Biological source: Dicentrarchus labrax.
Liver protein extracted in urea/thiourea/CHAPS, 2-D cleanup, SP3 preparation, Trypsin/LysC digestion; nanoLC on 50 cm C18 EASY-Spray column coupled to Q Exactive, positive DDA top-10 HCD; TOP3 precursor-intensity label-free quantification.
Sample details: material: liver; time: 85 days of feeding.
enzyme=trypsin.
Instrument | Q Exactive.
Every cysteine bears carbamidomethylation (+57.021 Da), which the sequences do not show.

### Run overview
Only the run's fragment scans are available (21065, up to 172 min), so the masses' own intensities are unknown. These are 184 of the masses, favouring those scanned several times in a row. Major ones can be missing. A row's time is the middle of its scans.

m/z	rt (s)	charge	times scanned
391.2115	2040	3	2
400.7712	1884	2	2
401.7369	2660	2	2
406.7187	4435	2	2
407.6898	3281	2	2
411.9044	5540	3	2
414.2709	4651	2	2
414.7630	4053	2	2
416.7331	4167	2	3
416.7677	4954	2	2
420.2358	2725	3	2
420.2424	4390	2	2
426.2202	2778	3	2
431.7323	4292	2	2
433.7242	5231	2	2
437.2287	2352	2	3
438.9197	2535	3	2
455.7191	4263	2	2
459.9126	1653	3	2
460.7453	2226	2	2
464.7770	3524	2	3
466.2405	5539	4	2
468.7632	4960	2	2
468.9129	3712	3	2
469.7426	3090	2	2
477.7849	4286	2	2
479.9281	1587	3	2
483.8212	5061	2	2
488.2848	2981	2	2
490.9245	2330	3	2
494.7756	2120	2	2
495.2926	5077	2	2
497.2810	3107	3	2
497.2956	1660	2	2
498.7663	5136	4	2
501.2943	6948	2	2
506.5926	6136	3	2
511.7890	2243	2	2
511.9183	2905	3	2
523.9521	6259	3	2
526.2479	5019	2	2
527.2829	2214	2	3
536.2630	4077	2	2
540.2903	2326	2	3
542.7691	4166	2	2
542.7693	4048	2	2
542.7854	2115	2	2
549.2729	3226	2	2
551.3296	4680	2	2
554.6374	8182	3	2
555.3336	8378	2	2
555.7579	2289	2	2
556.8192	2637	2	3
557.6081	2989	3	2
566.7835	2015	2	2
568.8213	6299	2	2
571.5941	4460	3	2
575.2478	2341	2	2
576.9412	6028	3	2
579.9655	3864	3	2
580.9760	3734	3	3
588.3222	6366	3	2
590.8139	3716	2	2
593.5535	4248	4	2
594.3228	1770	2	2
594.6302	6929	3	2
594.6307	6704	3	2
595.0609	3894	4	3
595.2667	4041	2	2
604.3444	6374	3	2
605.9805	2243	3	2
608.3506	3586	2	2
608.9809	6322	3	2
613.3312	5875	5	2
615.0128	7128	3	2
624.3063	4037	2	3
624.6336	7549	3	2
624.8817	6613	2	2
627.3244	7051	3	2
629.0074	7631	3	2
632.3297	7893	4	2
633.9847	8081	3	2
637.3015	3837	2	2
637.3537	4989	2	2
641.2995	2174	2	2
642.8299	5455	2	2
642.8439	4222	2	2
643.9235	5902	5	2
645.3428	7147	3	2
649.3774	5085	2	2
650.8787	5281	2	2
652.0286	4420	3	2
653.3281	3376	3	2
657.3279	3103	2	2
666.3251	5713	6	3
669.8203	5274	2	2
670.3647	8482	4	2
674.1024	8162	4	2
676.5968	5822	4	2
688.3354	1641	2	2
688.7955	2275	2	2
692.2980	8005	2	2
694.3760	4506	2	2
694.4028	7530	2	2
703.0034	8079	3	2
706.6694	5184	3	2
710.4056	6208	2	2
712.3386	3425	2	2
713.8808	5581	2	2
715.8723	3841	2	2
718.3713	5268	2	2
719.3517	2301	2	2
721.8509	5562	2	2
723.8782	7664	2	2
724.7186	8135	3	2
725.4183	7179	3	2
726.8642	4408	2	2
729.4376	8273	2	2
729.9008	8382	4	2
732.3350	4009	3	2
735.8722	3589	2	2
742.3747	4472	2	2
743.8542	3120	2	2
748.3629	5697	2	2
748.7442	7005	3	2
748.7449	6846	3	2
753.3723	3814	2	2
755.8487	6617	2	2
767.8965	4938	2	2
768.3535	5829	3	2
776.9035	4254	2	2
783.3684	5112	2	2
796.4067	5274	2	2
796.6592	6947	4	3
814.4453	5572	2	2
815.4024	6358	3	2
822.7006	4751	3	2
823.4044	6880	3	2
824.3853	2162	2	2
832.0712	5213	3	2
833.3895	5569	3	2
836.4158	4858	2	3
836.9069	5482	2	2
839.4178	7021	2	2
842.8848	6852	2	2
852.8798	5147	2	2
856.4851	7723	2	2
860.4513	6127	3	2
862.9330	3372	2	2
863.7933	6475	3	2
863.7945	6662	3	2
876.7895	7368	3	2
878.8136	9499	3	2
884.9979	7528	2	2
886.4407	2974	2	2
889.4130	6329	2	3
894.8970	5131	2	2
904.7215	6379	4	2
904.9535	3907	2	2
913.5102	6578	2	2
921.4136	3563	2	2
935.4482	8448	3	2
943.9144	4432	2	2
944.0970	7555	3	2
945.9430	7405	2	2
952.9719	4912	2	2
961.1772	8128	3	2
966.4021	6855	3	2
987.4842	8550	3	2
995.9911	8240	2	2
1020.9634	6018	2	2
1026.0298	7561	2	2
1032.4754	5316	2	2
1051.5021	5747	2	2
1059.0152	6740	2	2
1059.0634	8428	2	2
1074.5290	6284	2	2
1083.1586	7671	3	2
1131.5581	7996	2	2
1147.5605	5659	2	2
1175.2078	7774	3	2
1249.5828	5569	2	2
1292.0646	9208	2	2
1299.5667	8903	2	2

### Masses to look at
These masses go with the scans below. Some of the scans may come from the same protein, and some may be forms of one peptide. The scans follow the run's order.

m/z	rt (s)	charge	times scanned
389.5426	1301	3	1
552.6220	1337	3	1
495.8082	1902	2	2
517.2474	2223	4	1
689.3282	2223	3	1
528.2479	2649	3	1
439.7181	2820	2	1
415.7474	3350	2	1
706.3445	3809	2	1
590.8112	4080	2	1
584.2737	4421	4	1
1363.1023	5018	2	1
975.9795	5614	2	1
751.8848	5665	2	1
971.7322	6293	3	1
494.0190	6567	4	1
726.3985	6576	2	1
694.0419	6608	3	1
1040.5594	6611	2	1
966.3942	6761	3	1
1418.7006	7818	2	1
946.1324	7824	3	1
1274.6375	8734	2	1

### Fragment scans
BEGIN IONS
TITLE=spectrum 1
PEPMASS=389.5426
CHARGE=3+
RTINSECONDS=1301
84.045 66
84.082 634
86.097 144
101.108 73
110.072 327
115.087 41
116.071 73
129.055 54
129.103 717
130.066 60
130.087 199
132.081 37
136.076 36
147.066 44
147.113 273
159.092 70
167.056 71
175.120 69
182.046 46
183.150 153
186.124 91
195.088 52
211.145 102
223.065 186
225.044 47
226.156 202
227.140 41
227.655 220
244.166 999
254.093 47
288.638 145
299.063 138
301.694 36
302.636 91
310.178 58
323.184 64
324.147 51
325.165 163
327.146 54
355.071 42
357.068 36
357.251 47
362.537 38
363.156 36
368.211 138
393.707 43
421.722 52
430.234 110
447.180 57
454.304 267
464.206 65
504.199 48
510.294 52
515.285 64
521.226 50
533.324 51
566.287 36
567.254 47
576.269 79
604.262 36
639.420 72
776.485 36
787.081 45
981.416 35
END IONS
Leading candidate: M[Oxidation]GWHGKPLPK
Conf.: 99%
What each peak is: immonium K-NH3 = 84.082; immonium L/I = 86.097; immonium K = 101.108; immonium H = 110.072; y1-H2O = 129.103; y1-NH3 = 130.087; y1 = 147.113; immonium W = 159.092; y2-H2O = 226.156; y2-NH3 = 227.140; y4^2+ = 227.655; y2 = 244.166; internal HGK = 323.184; b3-CH4SO = 327.146; y3 = 357.251; precursor-CH4SO^3+ = 368.211; y4 = 454.304; b4-CH4SO = 464.206; y9^2+ = 510.294; b5-CH4SO = 521.226; y6 = 639.420; y7 = 776.485

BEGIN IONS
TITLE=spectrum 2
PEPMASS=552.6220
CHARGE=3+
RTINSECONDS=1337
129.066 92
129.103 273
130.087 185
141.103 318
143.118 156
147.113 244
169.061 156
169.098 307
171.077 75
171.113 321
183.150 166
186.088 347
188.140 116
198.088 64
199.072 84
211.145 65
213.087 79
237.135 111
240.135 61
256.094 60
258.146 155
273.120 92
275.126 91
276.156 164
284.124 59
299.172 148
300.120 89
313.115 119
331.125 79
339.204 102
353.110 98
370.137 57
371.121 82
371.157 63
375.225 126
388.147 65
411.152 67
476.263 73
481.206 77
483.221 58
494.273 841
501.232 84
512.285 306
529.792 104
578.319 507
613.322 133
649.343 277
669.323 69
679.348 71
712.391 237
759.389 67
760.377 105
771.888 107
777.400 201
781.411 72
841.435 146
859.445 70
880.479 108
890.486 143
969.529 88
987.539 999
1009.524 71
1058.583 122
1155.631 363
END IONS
Leading candidate: LGQSDPAPLQHHVEK
Conf.: 99%
What each peak is: y1-H2O = 129.103; y1-NH3 = 130.087; internal PA-CO = 141.103; a2 = 143.118; y1 = 147.113; internal PA = 169.098; b2 = 171.113; internal PL-CO = 183.150; internal GQ = 186.088; internal PL = 211.145; internal DP = 213.087; internal HV = 237.135; y2-H2O = 258.146; internal GQS = 273.120; internal HH = 275.126; y2 = 276.156; internal DPA = 284.124; b3 = 299.172; internal SDP = 300.120; internal QSD-H2O = 313.115; internal QSD = 331.125; internal PLQ = 339.204; internal SDPA = 371.157; y3 = 375.225; internal GQSD = 388.147; internal PLQH = 476.263; b5-H2O = 483.221; y8^2+ = 494.273; b5 = 501.232; y4 = 512.285; y9^2+ = 529.792; y10^2+ = 578.319; internal PLQHH = 613.322; y5 = 649.343; b7 = 669.323; y12^2+ = 679.348; internal PLQHHV = 712.391; y6-H2O = 759.389; y6-NH3 = 760.377; y14^2+ = 771.888; y6 = 777.400; y7 = 890.486; y8-H2O = 969.529; y8 = 987.539; y9 = 1058.583; y10 = 1155.631

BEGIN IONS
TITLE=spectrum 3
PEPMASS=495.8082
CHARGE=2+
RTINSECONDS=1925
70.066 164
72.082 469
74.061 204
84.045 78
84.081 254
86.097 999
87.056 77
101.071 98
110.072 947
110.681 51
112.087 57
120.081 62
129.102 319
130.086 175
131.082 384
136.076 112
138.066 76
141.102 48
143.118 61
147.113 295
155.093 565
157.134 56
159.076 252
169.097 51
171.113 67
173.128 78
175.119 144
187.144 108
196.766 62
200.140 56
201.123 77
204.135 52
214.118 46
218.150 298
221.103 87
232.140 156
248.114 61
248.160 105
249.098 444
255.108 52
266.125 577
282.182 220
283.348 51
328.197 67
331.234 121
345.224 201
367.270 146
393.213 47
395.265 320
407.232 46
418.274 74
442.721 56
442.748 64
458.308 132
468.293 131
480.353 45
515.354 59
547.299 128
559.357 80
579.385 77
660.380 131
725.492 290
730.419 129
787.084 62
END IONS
Leading candidate: HQPLAIIAK
Conf.: 99%
What each peak is: immonium P = 70.066; immonium Q-NH3 = 84.045; immonium K-NH3 = 84.081; immonium L/I = 86.097; immonium Q = 101.071; immonium H = 110.072; y1-H2O = 129.102; y1-NH3 = 130.086; y1 = 147.113; y2-H2O = 200.140; y2-NH3 = 201.123; y2 = 218.150; b2-H2O = 248.114; b2-NH3 = 249.098; b2 = 266.125; internal PLA = 282.182; y3 = 331.234; internal PLAI = 395.265; y5 = 515.354; b5 = 547.299; internal PLAIIA = 579.385; b6 = 660.380; y7 = 725.492

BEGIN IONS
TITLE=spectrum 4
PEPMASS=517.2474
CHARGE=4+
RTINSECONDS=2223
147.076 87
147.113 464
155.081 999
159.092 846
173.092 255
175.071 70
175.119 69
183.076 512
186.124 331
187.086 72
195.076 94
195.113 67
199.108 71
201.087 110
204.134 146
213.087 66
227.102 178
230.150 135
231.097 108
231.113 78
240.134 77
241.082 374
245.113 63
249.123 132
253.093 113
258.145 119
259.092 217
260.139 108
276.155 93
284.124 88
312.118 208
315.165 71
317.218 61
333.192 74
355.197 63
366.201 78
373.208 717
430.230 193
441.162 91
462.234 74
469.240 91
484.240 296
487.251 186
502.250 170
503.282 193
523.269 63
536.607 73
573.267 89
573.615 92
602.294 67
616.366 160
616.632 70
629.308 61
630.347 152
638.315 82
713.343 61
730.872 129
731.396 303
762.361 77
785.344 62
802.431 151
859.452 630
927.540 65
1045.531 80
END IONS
Leading candidate: EAEEFGKETWGATKEPEK
Conf.: 99%
What each peak is: y1 = 147.113; immonium W = 159.092; a2 = 173.092; b2-H2O = 183.076; internal GK = 186.124; internal EP-CO = 199.108; b2 = 201.087; internal ET-H2O = 213.087; internal EP = 227.102; internal TK = 230.150; internal ET = 231.097; internal EE-H2O = 241.082; y2-H2O = 258.145; internal EE = 259.092; y2 = 276.155; b3-H2O = 312.118; internal GKE = 315.165; internal FGK = 333.192; y3-H2O = 355.197; y6^2+ = 366.201; y3 = 373.208; y8^2+ = 430.230; b4-H2O = 441.162; internal EFGK = 462.234; y4-H2O = 484.240; y4 = 502.250; y9^2+ = 523.269; y14^3+ = 536.607; y11-H2O^2+ = 629.308; y5 = 630.347; y11^2+ = 638.315; y13^2+ = 730.872; y6 = 731.396; y7 = 802.431; y8 = 859.452; y9 = 1045.531

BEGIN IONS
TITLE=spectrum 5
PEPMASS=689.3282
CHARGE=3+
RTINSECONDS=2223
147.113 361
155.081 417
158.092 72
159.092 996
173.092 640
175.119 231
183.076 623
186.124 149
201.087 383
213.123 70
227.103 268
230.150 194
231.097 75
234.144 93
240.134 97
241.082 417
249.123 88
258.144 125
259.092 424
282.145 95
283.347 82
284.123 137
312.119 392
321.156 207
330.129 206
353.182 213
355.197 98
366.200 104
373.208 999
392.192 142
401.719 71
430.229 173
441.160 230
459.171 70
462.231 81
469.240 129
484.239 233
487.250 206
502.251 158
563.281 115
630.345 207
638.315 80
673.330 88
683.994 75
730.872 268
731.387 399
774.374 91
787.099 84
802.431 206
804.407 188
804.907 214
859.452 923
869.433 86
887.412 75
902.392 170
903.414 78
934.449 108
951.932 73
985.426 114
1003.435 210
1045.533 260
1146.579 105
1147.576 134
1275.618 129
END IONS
The same neutral mass as scan 4, in a different charge state and at about the same time. Recurring here: that scan's y6, y6^2+, y7, y8, y8^2+, y9, y11^2+ and y13^2+.
Leading candidate: EAEEFGKETWGATKEPEK
Conf.: 99%
What each peak is: y1 = 147.113; immonium W = 159.092; a2 = 173.092; b2-H2O = 183.076; internal GK = 186.124; b2 = 201.087; internal EP = 227.103; internal TK = 230.150; internal ET = 231.097; internal EE-H2O = 241.082; y2-H2O = 258.144; internal EE = 259.092; b3-H2O = 312.119; b3 = 330.129; y3-H2O = 355.197; y6^2+ = 366.200; y3 = 373.208; y7^2+ = 401.719; y8^2+ = 430.229; b4-H2O = 441.160; b4 = 459.171; y4-H2O = 484.239; y4 = 502.251; y5 = 630.345; y11^2+ = 638.315; y13^2+ = 730.872; y6 = 731.387; y7 = 802.431; y14^2+ = 804.407; y14^2+ iso1 = 804.907; y8 = 859.452; b8-H2O = 902.392; b17-NH3^2+ = 951.932; b9-H2O = 1003.435; y9 = 1045.533; y10 = 1146.579; y10 iso1 = 1147.576; y11 = 1275.618

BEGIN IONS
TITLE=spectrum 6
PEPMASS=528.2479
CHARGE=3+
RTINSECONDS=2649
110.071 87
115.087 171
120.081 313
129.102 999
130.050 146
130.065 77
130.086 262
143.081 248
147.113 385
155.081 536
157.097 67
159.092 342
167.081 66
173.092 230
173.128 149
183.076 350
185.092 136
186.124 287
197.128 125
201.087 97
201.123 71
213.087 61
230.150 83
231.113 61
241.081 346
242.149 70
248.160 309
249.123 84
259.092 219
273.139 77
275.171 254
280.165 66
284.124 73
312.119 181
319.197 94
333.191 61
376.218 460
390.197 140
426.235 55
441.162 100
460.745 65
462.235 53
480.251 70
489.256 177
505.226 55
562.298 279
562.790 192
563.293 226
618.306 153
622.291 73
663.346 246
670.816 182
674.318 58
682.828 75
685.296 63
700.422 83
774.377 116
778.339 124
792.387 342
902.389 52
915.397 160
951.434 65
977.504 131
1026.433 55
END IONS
Relative to scan 4, this peptide measures about 483.24 Da lighter. Recurring here: scan 4's b2 and y1. Shifted by that mass, divided by the ion's charge: scan 4's y6 to 248.160 (y2 here), y7 to 319.197 (y3 here), y8 to 376.218 (y4 here), y9 to 562.298 (y5 here), y13^2+ to 489.256 (y9^2+ here).
Leading candidate: EAEEFGKETWGATK
Conf.: 90%
What each peak is: immonium F = 120.081; y1-H2O = 129.102; y1-NH3 = 130.086; y1 = 147.113; immonium W = 159.092; a2 = 173.092; b2-H2O = 183.076; internal GK = 186.124; b2 = 201.087; y2-H2O = 230.150; internal EE-H2O = 241.081; y2 = 248.160; internal EE = 259.092; y5-NH3^2+ = 273.139; b3-H2O = 312.119; y3 = 319.197; internal FGK = 333.191; y4 = 376.218; b4-H2O = 441.162; y8^2+ = 460.745; internal EFGK = 462.235; y9-H2O^2+ = 480.251; y9^2+ = 489.256; y5 = 562.298; y10^2+ = 562.790; y10^2+ iso1 = 563.293; y11-H2O^2+ = 618.306; y6 = 663.346; y12-H2O^2+ = 682.828; y7-H2O = 774.377; y7 = 792.387; b8-H2O = 902.389; y9 = 977.504

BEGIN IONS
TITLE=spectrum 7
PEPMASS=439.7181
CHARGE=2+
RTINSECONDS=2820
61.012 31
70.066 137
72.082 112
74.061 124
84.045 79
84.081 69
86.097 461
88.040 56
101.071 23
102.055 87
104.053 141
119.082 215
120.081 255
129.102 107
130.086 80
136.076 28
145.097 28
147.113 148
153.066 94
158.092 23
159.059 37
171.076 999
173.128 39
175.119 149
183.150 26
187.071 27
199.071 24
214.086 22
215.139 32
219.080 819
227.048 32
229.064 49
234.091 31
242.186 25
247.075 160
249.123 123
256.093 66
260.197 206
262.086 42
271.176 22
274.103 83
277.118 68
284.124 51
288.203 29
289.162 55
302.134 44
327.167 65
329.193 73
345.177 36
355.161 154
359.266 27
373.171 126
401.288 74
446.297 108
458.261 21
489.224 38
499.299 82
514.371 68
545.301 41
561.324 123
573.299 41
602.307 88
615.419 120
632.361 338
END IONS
Leading candidate: DMADSVIK
Conf.: 99%
What each peak is: immonium V = 72.082; immonium K-NH3 = 84.081; immonium L/I = 86.097; a1 = 88.040; immonium M = 104.053; y1-H2O = 129.102; y1-NH3 = 130.086; y1 = 147.113; y4-NH3^2+ = 215.139; a2 = 219.080; b2-H2O = 229.064; y2-H2O = 242.186; b2 = 247.075; internal ADS-H2O = 256.093; y2 = 260.197; internal ADS = 274.103; internal DSV-H2O = 284.124; internal DSV = 302.134; y3 = 359.266; internal ADSV = 373.171; y4 = 446.297; y5 = 561.324; y6 = 632.361

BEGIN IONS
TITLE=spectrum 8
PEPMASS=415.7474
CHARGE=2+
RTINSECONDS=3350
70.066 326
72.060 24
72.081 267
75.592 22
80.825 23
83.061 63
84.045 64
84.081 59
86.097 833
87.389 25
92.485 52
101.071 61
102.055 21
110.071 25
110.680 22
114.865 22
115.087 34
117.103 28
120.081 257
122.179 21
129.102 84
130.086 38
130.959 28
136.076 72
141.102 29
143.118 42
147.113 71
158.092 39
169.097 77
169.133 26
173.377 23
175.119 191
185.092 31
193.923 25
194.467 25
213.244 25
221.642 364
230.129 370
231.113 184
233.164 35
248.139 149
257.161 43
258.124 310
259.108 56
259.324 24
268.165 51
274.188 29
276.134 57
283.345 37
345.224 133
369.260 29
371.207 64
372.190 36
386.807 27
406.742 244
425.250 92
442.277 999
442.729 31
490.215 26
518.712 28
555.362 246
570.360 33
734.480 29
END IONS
Leading candidate: QFLPAVR
Conf.: 85%
Other contenders: QFIPAVR - 10%
I/L variants: identical fragment masses.
What each peak is (top candidate): immonium P = 70.066; immonium V = 72.081; immonium Q-NH3 = 84.045; immonium L/I = 86.097; a1 = 101.071; immonium F = 120.081; internal PA-CO = 141.102; y1-NH3 = 158.092; internal PA = 169.097; y1 = 175.119; y4^2+ = 221.642; a2 = 248.139; y2-NH3 = 257.161; b2-H2O = 258.124; b2-NH3 = 259.108; internal PAV = 268.165; y2 = 274.188; b2 = 276.134; y3 = 345.224; b3-H2O = 371.207; b3-NH3 = 372.190; precursor-H2O^2+ = 406.742; y4-NH3 = 425.250; y4 = 442.277; y5 = 555.362

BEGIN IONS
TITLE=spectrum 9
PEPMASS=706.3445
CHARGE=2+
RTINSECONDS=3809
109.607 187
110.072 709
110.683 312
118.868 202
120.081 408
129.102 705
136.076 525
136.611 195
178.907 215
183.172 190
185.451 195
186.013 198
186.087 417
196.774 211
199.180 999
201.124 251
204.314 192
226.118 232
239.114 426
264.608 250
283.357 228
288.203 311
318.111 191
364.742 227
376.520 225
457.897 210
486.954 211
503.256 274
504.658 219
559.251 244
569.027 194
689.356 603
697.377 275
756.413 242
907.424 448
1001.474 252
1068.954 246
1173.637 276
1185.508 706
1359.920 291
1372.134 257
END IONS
Leading candidate: IIYDSMSVSSPGR
Conf.: 90%
What each peak is: immonium Y = 136.076; a2 = 199.180; y5 = 503.256; y7 = 689.356; y9 = 907.424; y11 = 1185.508

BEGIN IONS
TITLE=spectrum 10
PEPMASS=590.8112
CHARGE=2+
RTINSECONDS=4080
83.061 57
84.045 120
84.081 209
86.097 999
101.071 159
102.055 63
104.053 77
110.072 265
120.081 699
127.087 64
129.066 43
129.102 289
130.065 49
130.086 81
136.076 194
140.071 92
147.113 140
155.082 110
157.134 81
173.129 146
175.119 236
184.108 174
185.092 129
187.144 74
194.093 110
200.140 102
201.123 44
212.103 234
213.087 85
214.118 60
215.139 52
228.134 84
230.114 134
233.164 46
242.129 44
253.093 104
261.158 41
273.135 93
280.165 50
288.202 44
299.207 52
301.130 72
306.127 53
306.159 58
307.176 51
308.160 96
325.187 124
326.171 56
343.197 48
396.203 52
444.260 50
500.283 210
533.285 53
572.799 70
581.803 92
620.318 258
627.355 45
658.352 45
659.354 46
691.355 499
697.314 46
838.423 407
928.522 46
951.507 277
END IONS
Leading candidate: QTLFASQVMR
Conf.: 99%
What each peak is: immonium Q-NH3 = 84.045; immonium L/I = 86.097; a1 = 101.071; immonium M = 104.053; immonium F = 120.081; y1 = 175.119; internal TL-CO = 187.144; internal QV-CO = 200.140; b2-H2O = 212.103; b2-NH3 = 213.087; internal TL = 215.139; internal QV = 228.134; b2 = 230.114; internal LF-CO = 233.164; internal LF = 261.158; y2 = 306.159; b3-H2O = 325.187; b3-NH3 = 326.171; b3 = 343.197; y4 = 533.285; precursor-H2O^2+ = 581.803; y5 = 620.318; y6 = 691.355; y7 = 838.423; y8 = 951.507

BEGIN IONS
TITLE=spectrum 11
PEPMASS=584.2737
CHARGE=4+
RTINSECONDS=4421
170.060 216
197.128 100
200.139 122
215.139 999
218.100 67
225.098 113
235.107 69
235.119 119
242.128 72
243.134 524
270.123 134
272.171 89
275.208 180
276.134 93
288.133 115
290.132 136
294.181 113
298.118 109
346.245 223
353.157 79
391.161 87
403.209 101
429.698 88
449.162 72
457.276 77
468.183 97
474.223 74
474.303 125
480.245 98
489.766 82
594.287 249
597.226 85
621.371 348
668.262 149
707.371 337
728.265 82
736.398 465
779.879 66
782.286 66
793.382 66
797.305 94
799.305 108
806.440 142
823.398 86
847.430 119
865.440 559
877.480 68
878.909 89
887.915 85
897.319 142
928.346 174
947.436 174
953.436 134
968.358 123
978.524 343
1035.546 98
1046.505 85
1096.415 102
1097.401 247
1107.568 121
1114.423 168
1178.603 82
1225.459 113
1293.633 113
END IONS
Leading candidate: IEWMESHQDAELEDFQAKK
Conf.: 99%
What each peak is: internal AK = 200.139; a2 = 215.139; internal SH = 225.098; b2 = 243.134; y2 = 275.208; internal FQ = 276.134; y3 = 346.245; internal SHQ = 353.157; internal DFQ = 391.161; y4-NH3 = 457.276; internal SHQD = 468.183; y4 = 474.303; y8^2+ = 489.766; y5 = 621.371; y6 = 736.398; y13^2+ = 779.879; y14^2+ = 823.398; y7-H2O = 847.430; y7 = 865.440; y15-H2O^2+ = 878.909; y15^2+ = 887.915; y16^2+ = 953.436; y8 = 978.524; y9 = 1107.568; y10 = 1178.603; y11 = 1293.633

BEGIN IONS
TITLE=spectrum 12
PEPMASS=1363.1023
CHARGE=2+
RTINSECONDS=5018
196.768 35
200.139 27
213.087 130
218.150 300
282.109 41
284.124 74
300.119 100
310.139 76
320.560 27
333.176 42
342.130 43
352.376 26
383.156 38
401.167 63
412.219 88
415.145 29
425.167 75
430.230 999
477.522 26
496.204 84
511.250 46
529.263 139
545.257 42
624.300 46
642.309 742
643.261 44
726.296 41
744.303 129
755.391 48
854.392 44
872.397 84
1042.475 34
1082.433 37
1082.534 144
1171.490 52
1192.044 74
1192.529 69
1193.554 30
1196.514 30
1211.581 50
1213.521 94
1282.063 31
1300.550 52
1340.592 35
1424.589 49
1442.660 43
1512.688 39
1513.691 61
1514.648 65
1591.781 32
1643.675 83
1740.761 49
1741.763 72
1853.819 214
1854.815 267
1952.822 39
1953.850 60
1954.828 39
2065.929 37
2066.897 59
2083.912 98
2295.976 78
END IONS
Leading candidate: IDDPSDTKPEDWDEPETIPDPDAK
Conf.: 99%
What each peak is: y2-H2O = 200.139; internal DP = 213.087; y2 = 218.150; internal DPS-H2O = 282.109; internal PDA = 284.124; internal DPS = 300.119; internal PDP = 310.139; y3 = 333.176; internal PED = 342.130; internal PSDT = 401.167; y4-H2O = 412.219; internal DDPS = 415.145; internal PDPD = 425.167; y4 = 430.230; internal PDPDA = 496.204; internal PSDTK = 529.263; y5 = 545.257; y6-H2O = 624.300; y6 = 642.309; b6 = 643.261; b7-H2O = 726.296; b7 = 744.303; y7 = 755.391; b8-H2O = 854.392; b8 = 872.397; y10 = 1082.534; y11-H2O = 1193.554; y11 = 1211.581; b11 = 1213.521; y13 = 1512.688; y13 iso1 = 1513.691; b14 = 1643.675; y16 = 1853.819; y16 iso1 = 1854.815; b17-H2O = 1952.822; y18-NH3 = 2065.929; b18 = 2083.912; b20 = 2295.976

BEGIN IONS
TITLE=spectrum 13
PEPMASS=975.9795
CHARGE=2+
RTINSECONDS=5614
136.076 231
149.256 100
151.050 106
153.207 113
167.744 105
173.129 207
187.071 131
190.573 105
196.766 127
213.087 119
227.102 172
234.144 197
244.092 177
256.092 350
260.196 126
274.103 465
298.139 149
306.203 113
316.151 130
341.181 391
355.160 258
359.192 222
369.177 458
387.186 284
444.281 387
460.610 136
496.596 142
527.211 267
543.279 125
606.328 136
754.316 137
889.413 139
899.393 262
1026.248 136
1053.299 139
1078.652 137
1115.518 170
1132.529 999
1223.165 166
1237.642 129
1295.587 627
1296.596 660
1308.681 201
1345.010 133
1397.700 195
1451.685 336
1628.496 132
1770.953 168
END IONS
Leading candidate: ADSLIGVYPEQGDCVISK
Conf.: 90%
What each peak is: immonium Y = 136.076; b2 = 187.071; internal PE = 227.102; y2 = 234.144; b3-H2O = 256.092; b3 = 274.103; internal DSL-H2O = 298.139; internal DSL = 316.151; internal PEQ = 355.160; a4 = 359.192; b4-H2O = 369.177; b4 = 387.186; internal PEQGD = 527.211; y5 = 606.328; y8-NH3 = 889.413; y10 = 1132.529; y11 = 1295.587; y11 iso1 = 1296.596; y13 = 1451.685

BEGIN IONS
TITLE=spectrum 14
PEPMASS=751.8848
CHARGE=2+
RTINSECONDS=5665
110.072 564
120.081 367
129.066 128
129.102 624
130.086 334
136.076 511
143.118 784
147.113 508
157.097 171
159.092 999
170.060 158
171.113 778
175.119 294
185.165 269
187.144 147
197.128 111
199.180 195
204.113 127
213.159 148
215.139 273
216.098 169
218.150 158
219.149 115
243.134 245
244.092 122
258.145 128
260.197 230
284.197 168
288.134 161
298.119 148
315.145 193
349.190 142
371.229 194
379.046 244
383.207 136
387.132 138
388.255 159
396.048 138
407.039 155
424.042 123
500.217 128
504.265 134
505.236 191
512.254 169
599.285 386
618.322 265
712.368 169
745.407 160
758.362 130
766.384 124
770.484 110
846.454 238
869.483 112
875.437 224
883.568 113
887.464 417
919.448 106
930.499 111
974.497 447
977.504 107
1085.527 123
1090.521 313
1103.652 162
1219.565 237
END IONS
Leading candidate: AVLESQYLSYMAK
Conf.: 99%
What each peak is: y1-H2O = 129.102; y1-NH3 = 130.086; immonium Y = 136.076; a2 = 143.118; y1 = 147.113; b2 = 171.113; y2 = 218.150; b3 = 284.197; y3 = 349.190; y4 = 512.254; y5 = 599.285; y6 = 712.368; y7 = 875.437; y9 = 1090.521; y10 = 1219.565

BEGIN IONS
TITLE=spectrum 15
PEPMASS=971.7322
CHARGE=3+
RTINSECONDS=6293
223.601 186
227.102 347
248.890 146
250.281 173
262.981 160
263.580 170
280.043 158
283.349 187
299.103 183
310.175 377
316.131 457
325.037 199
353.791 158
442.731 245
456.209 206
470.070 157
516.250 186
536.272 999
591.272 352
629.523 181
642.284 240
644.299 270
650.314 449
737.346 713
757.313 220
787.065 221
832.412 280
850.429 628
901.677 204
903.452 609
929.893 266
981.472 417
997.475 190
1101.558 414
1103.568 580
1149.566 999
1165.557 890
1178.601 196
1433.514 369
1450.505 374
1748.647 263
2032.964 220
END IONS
Leading candidate: KPDDWDEDMDGEWEPAM[Oxidation]ISNPEYK
Conf.: 85%
What each peak is: internal EP = 227.102; y2 = 310.175; internal EW = 316.131; b4 = 456.209; internal PAM[Oxidation]IS = 516.250; y4 = 536.272; b5 = 642.284; y5 = 650.314; y6 = 737.346; b6 = 757.313; y7-H2O = 832.412; y7 = 850.429; y8 = 997.475; y10-CH4SO = 1101.558; y10 = 1165.557; b12 = 1433.514; b14 = 1748.647

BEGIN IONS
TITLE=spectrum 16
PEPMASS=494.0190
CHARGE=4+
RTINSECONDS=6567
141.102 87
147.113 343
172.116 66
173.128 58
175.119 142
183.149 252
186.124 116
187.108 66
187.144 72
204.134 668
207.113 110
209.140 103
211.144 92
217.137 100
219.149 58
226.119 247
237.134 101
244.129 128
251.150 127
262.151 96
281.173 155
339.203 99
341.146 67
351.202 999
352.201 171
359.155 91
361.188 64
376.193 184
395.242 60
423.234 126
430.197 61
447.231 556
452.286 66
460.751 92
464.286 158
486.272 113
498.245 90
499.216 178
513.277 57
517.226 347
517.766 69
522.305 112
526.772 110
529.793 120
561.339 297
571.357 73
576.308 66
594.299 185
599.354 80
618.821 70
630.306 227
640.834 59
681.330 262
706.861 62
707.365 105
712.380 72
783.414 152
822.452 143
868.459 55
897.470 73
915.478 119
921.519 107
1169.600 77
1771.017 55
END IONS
Leading candidate: DKDTGLATLHVFNPIFGK
Conf.: 99%
What each peak is: y1 = 147.113; internal PI-CO = 183.149; y2-H2O = 186.124; y2-NH3 = 187.108; y2 = 204.134; internal HV-CO = 209.140; internal PI = 211.144; b2-H2O = 226.119; internal HV = 237.134; b2 = 244.129; internal LH = 251.150; y5^2+ = 281.173; b3-H2O = 341.146; y3 = 351.202; b3 = 359.155; internal VFN = 361.188; internal ATLH = 423.234; y4 = 464.286; internal HVFN = 498.245; b5-H2O = 499.216; b5 = 517.226; b10-H2O^2+ = 517.766; b10^2+ = 526.772; y9^2+ = 529.793; y5 = 561.339; b11^2+ = 576.308; b6 = 630.306; b12-H2O^2+ = 640.834; b13^2+ = 706.861; b13^2+ iso1 = 707.365; y7 = 822.452; b9-H2O = 897.470; b9 = 915.478; y8 = 921.519

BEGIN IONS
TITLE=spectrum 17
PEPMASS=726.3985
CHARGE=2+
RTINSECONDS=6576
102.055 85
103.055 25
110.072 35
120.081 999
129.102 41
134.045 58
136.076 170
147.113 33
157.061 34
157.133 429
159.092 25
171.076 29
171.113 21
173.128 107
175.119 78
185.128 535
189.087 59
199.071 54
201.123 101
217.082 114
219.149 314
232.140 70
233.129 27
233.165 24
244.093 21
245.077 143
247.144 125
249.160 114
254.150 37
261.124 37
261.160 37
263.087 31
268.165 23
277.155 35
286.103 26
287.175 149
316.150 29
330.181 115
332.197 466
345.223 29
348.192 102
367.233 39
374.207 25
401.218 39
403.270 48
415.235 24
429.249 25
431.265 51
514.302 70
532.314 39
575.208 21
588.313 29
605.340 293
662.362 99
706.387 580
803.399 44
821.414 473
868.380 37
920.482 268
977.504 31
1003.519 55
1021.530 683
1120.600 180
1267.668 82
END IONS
Leading candidate: AIFVTVDTPYLGR
Conf.: 99%
What each peak is: immonium F = 120.081; immonium Y = 136.076; a2 = 157.133; internal LG = 171.113; internal VT-CO = 173.128; y1 = 175.119; b2 = 185.128; internal DT-CO = 189.087; internal DT-H2O = 199.071; internal VT = 201.123; internal DT = 217.082; internal FV-CO = 219.149; y2 = 232.140; internal PY-CO = 233.129; internal IF-CO = 233.165; internal FV = 247.144; internal YL-CO = 249.160; internal PY = 261.124; internal IF = 261.160; internal YL = 277.155; internal TVD = 316.150; internal FVT-H2O = 330.181; b3 = 332.197; y3 = 345.223; internal FVT = 348.192; internal PYL = 374.207; a4 = 403.270; b4 = 431.265; b5-H2O = 514.302; b5 = 532.314; y5-NH3 = 588.313; y5 = 605.340; y6 = 706.387; y7-H2O = 803.399; y7 = 821.414; y8 = 920.482; y9-H2O = 1003.519; y9 = 1021.530; y10 = 1120.600; y11 = 1267.668

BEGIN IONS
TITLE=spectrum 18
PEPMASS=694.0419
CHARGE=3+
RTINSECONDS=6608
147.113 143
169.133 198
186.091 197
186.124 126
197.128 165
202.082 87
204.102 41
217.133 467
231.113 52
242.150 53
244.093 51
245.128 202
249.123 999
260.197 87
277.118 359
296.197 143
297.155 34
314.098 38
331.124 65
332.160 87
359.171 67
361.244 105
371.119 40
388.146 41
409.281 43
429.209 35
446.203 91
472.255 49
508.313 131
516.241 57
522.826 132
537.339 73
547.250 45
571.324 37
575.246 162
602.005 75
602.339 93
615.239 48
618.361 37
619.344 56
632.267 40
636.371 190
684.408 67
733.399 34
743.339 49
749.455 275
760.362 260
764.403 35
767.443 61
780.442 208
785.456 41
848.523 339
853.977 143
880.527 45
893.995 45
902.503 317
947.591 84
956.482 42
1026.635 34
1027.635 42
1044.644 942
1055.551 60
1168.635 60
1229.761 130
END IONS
Leading candidate: FEPFSNEGKPVVIQFTIK
Conf.: 99%
What each peak is: y1 = 147.113; internal PV-CO = 169.133; internal GK = 186.124; internal PV = 197.128; internal SN = 202.082; internal PF-CO = 217.133; internal IQ = 242.150; internal NE = 244.093; internal PF = 245.128; a2 = 249.123; y2 = 260.197; b2 = 277.118; internal PVV = 296.197; internal SNE = 331.124; internal PFS = 332.160; y3 = 361.244; internal SNEG = 388.146; internal PVVI = 409.281; internal NEGK = 429.209; internal PFSN = 446.203; y4 = 508.313; y9^2+ = 522.826; internal PVVIQ = 537.339; internal PFSNE = 575.246; y16^3+ = 602.005; y16^3+ iso1 = 602.339; y5-H2O = 618.361; y5-NH3 = 619.344; internal PFSNEG = 632.267; y5 = 636.371; internal PVVIQF = 684.408; y6 = 749.455; y14^2+ = 780.442; y7 = 848.523; y15^2+ = 853.977; y16-NH3^2+ = 893.995; y16^2+ = 902.503; y8 = 947.591; y9-H2O = 1026.635; y9-H2O iso1 = 1027.635; y9 = 1044.644; y11 = 1229.761

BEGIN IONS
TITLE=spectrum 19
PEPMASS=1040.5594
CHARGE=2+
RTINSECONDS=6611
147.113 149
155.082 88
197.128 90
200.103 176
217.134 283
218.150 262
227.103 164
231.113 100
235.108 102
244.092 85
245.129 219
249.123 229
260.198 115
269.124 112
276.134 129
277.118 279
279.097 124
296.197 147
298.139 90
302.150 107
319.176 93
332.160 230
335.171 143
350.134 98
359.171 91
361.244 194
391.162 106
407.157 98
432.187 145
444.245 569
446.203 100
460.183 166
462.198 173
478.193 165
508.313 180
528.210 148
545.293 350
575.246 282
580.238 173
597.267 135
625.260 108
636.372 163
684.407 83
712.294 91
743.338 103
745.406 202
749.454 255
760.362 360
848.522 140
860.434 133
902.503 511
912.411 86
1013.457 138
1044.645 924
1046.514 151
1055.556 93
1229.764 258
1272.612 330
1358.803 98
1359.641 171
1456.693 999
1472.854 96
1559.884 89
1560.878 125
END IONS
Same neutral mass as scan 18, at another charge and at about the same time. Shared peaks include that scan's y3, y4, y5, y6, y7, y9, y11 and y16^2+.
Leading candidate: FEPFSNEGKPVVIQFTIK
Conf.: 99%
What each peak is: y1 = 147.113; a2 = 249.123; y2 = 260.198; b2 = 277.118; internal PVV = 296.197; internal PFS = 332.160; y3 = 361.244; internal PFSN = 446.203; internal FSNE = 478.193; y4 = 508.313; internal PFSNE = 575.246; y5 = 636.372; internal PVVIQF = 684.407; y6 = 749.454; y7 = 848.522; b15^2+ = 860.434; y16^2+ = 902.503; y9 = 1044.645; y11 = 1229.764; y12 = 1358.803; y13 = 1472.854; y14 = 1559.884; y14 iso1 = 1560.878

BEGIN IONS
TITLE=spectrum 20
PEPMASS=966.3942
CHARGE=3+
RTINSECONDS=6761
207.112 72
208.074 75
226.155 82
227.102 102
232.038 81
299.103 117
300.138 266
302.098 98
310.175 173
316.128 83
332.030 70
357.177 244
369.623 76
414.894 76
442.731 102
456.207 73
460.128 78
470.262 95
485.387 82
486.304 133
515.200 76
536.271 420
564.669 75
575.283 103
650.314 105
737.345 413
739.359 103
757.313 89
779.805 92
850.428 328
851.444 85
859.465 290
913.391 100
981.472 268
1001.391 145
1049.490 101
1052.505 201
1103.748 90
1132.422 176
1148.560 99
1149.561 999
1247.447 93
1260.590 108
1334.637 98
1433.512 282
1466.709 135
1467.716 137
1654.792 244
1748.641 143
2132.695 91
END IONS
Compared with scan 15, this peptide measures about 16.01 Da lighter. Shared peaks include scan 15's b6, b12, b14, y2, y4, y5, y6 and y7. Moved by the same mass: that scan's y8 to 981.472, y10 to 1149.561.
Leading candidate: KPDDWDEDMDGEWEPAMISNPEYK
Conf.: 90%
What each peak is: b2 = 226.155; internal EP = 227.102; internal PAM = 300.138; internal DGE = 302.098; y2 = 310.175; internal EW = 316.128; b4 = 456.207; y4 = 536.271; y10^2+ = 575.283; y5 = 650.314; y6 = 737.345; b6 = 757.313; y7 = 850.428; y8 = 981.472; b8 = 1001.391; y9 = 1052.505; b9 = 1132.422; y10 = 1149.561; b10 = 1247.447; y11-H2O = 1260.590; b12 = 1433.512; b14 = 1748.641

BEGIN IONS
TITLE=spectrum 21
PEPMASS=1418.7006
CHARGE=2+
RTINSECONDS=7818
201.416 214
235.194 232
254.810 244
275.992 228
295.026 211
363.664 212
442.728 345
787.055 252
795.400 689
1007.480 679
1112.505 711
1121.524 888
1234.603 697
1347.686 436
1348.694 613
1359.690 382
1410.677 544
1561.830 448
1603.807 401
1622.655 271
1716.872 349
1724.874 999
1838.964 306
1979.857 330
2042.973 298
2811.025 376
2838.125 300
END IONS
Leading candidate: CKDDELTHLYTLILNPDQTYEVR
Conf.: 90%
What each peak is: y6 = 795.400; y8 = 1007.480; b9 = 1112.505; y9 = 1121.524; y10 = 1234.603; y11 = 1347.686; y11 iso1 = 1348.694; y13 = 1561.830; y14 = 1724.874

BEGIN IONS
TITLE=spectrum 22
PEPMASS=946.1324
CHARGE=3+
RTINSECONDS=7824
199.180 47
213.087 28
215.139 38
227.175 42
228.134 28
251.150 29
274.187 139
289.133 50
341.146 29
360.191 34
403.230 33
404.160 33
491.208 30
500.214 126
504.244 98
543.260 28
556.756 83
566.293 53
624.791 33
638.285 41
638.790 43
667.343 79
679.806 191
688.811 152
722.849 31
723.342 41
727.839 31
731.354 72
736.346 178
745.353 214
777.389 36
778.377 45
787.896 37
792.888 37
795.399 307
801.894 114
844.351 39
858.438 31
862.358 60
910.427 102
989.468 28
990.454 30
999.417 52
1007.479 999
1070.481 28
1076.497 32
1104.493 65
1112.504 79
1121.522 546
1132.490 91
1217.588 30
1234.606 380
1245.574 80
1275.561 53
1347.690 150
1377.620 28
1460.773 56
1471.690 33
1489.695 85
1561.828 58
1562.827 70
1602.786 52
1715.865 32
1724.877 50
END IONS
The same neutral mass as scan 21, at another charge and at about the same time. Recurring here: scan 21's b9, y6, y8, y9, y10, y11, y13 and y14.
Leading candidate: CKDDELTHLYTLILNPDQTYEVR
Conf.: 99%
What each peak is: internal LI-CO = 199.180; internal PD = 213.087; internal LT = 215.139; internal LI = 227.175; internal LN = 228.134; internal HL = 251.150; y2 = 274.187; b2 = 289.133; internal PDQ = 341.146; y3 = 403.230; b3 = 404.160; b8-H2O^2+ = 491.208; b8^2+ = 500.214; y8^2+ = 504.244; b9^2+ = 556.756; y4 = 566.293; b10^2+ = 638.285; b10^2+ iso1 = 638.790; y5 = 667.343; b11-H2O^2+ = 679.806; b11^2+ = 688.811; b12-H2O^2+ = 736.346; b12^2+ = 745.353; y6-H2O = 777.389; y6-NH3 = 778.377; b13-H2O^2+ = 792.888; y6 = 795.399; b13^2+ = 801.894; b7-H2O = 844.351; b14^2+ = 858.438; b7 = 862.358; y7 = 910.427; y8-H2O = 989.468; y8-NH3 = 990.454; b8 = 999.417; y8 = 1007.479; y9-NH3 = 1104.493; b9 = 1112.504; y9 = 1121.522; b20^2+ = 1217.588; y10 = 1234.606; b10 = 1275.561; y11 = 1347.690; y12 = 1460.773; b12-H2O = 1471.690; b12 = 1489.695; y13 = 1561.828; y13 iso1 = 1562.827; b13 = 1602.786; b14 = 1715.865; y14 = 1724.877

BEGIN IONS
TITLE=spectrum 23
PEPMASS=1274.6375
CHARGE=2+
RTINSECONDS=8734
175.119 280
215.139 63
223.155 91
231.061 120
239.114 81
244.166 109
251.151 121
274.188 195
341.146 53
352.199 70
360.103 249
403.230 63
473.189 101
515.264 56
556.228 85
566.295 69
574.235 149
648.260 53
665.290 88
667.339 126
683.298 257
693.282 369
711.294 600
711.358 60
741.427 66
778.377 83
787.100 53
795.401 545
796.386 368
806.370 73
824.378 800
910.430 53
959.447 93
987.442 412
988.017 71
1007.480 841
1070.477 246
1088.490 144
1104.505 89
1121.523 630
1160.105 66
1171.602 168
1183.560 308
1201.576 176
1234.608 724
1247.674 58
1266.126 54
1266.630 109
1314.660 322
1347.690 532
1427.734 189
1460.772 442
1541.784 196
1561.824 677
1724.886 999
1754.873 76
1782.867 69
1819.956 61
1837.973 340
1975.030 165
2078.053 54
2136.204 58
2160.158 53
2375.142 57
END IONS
Relative to scan 22, this peptide measures about 288.11 Da lighter. Recurring here: that scan's y7, y8, y9, y10, y11, y12, y13 and y14. Shifted by that mass: scan 22's b7 to 574.235 (b5 here), b8 to 711.294 (b6 here), b9 to 824.378 (b7 here), b10 to 987.442 (b8 here), b12 to 1201.576 (b10 here).
Leading candidate: DDELTHLYTLILNPDQTYEVR
Conf.: 99%
What each peak is: y1 = 175.119; internal LT = 215.139; internal HL-CO = 223.155; b2 = 231.061; internal TH = 239.114; internal HL = 251.151; y2 = 274.188; internal PDQ = 341.146; internal LTH = 352.199; b3 = 360.103; y3 = 403.230; b4 = 473.189; internal THLY = 515.264; b5-H2O = 556.228; y4 = 566.295; b5 = 574.235; y5 = 667.339; a6 = 683.298; b6-H2O = 693.282; b6 = 711.294; y6-NH3 = 778.377; y6 = 795.401; a7 = 796.386; b7-H2O = 806.370; b7 = 824.378; y7 = 910.430; a8 = 959.447; b8 = 987.442; y16^2+ = 988.017; y8 = 1007.480; b9-H2O = 1070.477; b9 = 1088.490; y9-NH3 = 1104.505; y9 = 1121.523; b10-H2O = 1183.560; b10 = 1201.576; y10 = 1234.608; precursor-NH3^2+ = 1266.126; precursor-NH3^2+ iso1 = 1266.630; b11 = 1314.660; y11 = 1347.690; b12 = 1427.734; y12 = 1460.772; b13 = 1541.784; y13 = 1561.824; y14 = 1724.886; y15-H2O = 1819.956; y15 = 1837.973; y16 = 1975.030

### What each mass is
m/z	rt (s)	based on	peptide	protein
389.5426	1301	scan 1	M[Oxidation]GWHGKPLPK	Transketolase (A0A8C4HAT5)
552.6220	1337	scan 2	LGQSDPAPLQHHVEK	Transketolase (A0A8C4HAT5)
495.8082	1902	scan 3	HQPLAIIAK	Transketolase (A0A8C4HAT5)
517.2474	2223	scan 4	EAEEFGKETWGATKEPEK	CALR
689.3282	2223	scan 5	EAEEFGKETWGATKEPEK	CALR
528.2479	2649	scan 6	EAEEFGKETWGATK	CALR
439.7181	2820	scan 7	DMADSVIK	Transketolase (A0A8C4HAT5)
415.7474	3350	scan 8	QFLPAVR	gnpat2
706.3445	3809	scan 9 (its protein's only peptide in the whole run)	IIYDSMSVSSPGR	rin3 (rests on one peptide)
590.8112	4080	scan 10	QTLFASQVMR	nt5c2b
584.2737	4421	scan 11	IEWMESHQDAELEDFQAKK	hspa5
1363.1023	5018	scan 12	IDDPSDTKPEDWDEPETIPDPDAK	CALR
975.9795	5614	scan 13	ADSLIGVYPEQGDCVISK	Structural maintenance of chromosomes protein (A0A8C4HSG1)
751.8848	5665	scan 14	AVLESQYLSYMAK	gnpat2
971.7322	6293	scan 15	KPDDWDEDMDGEWEPAM[Oxidation]ISNPEYK	CALR
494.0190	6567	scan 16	DKDTGLATLHVFNPIFGK	ER membrane protein complex subunit 1 (A0A8P4KGG6)
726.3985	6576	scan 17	AIFVTVDTPYLGR	hao1
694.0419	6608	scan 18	FEPFSNEGKPVVIQFTIK	CALR
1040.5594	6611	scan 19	FEPFSNEGKPVVIQFTIK	CALR
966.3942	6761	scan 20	KPDDWDEDMDGEWEPAMISNPEYK	CALR
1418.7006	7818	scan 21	CKDDELTHLYTLILNPDQTYEVR	CALR
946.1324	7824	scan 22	CKDDELTHLYTLILNPDQTYEVR	CALR
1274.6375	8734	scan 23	DDELTHLYTLILNPDQTYEVR	CALR

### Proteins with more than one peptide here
- Scans 1, 2, 3 and 7: 4 peptides of Transketolase (A0A8C4HAT5). These scans cover residues 200-214, 246-254 and 268-285 of its 639 residues.
- Scans 4, 5, 6, 12, 15, 18, 19, 20, 21, 22 and 23: 7 peptides of Calreticulin (CALR, M9QRZ6). These scans cover residues 82-99, 164-186, 226-273 and 339-356 of its 426 residues.
- Scans 8 and 14: 2 peptides of Glyceronephosphate O-acyltransferase 2 (gnpat2, A0A8P4GG48). These scans cover residues 58-70 and 594-600 of its 678 residues.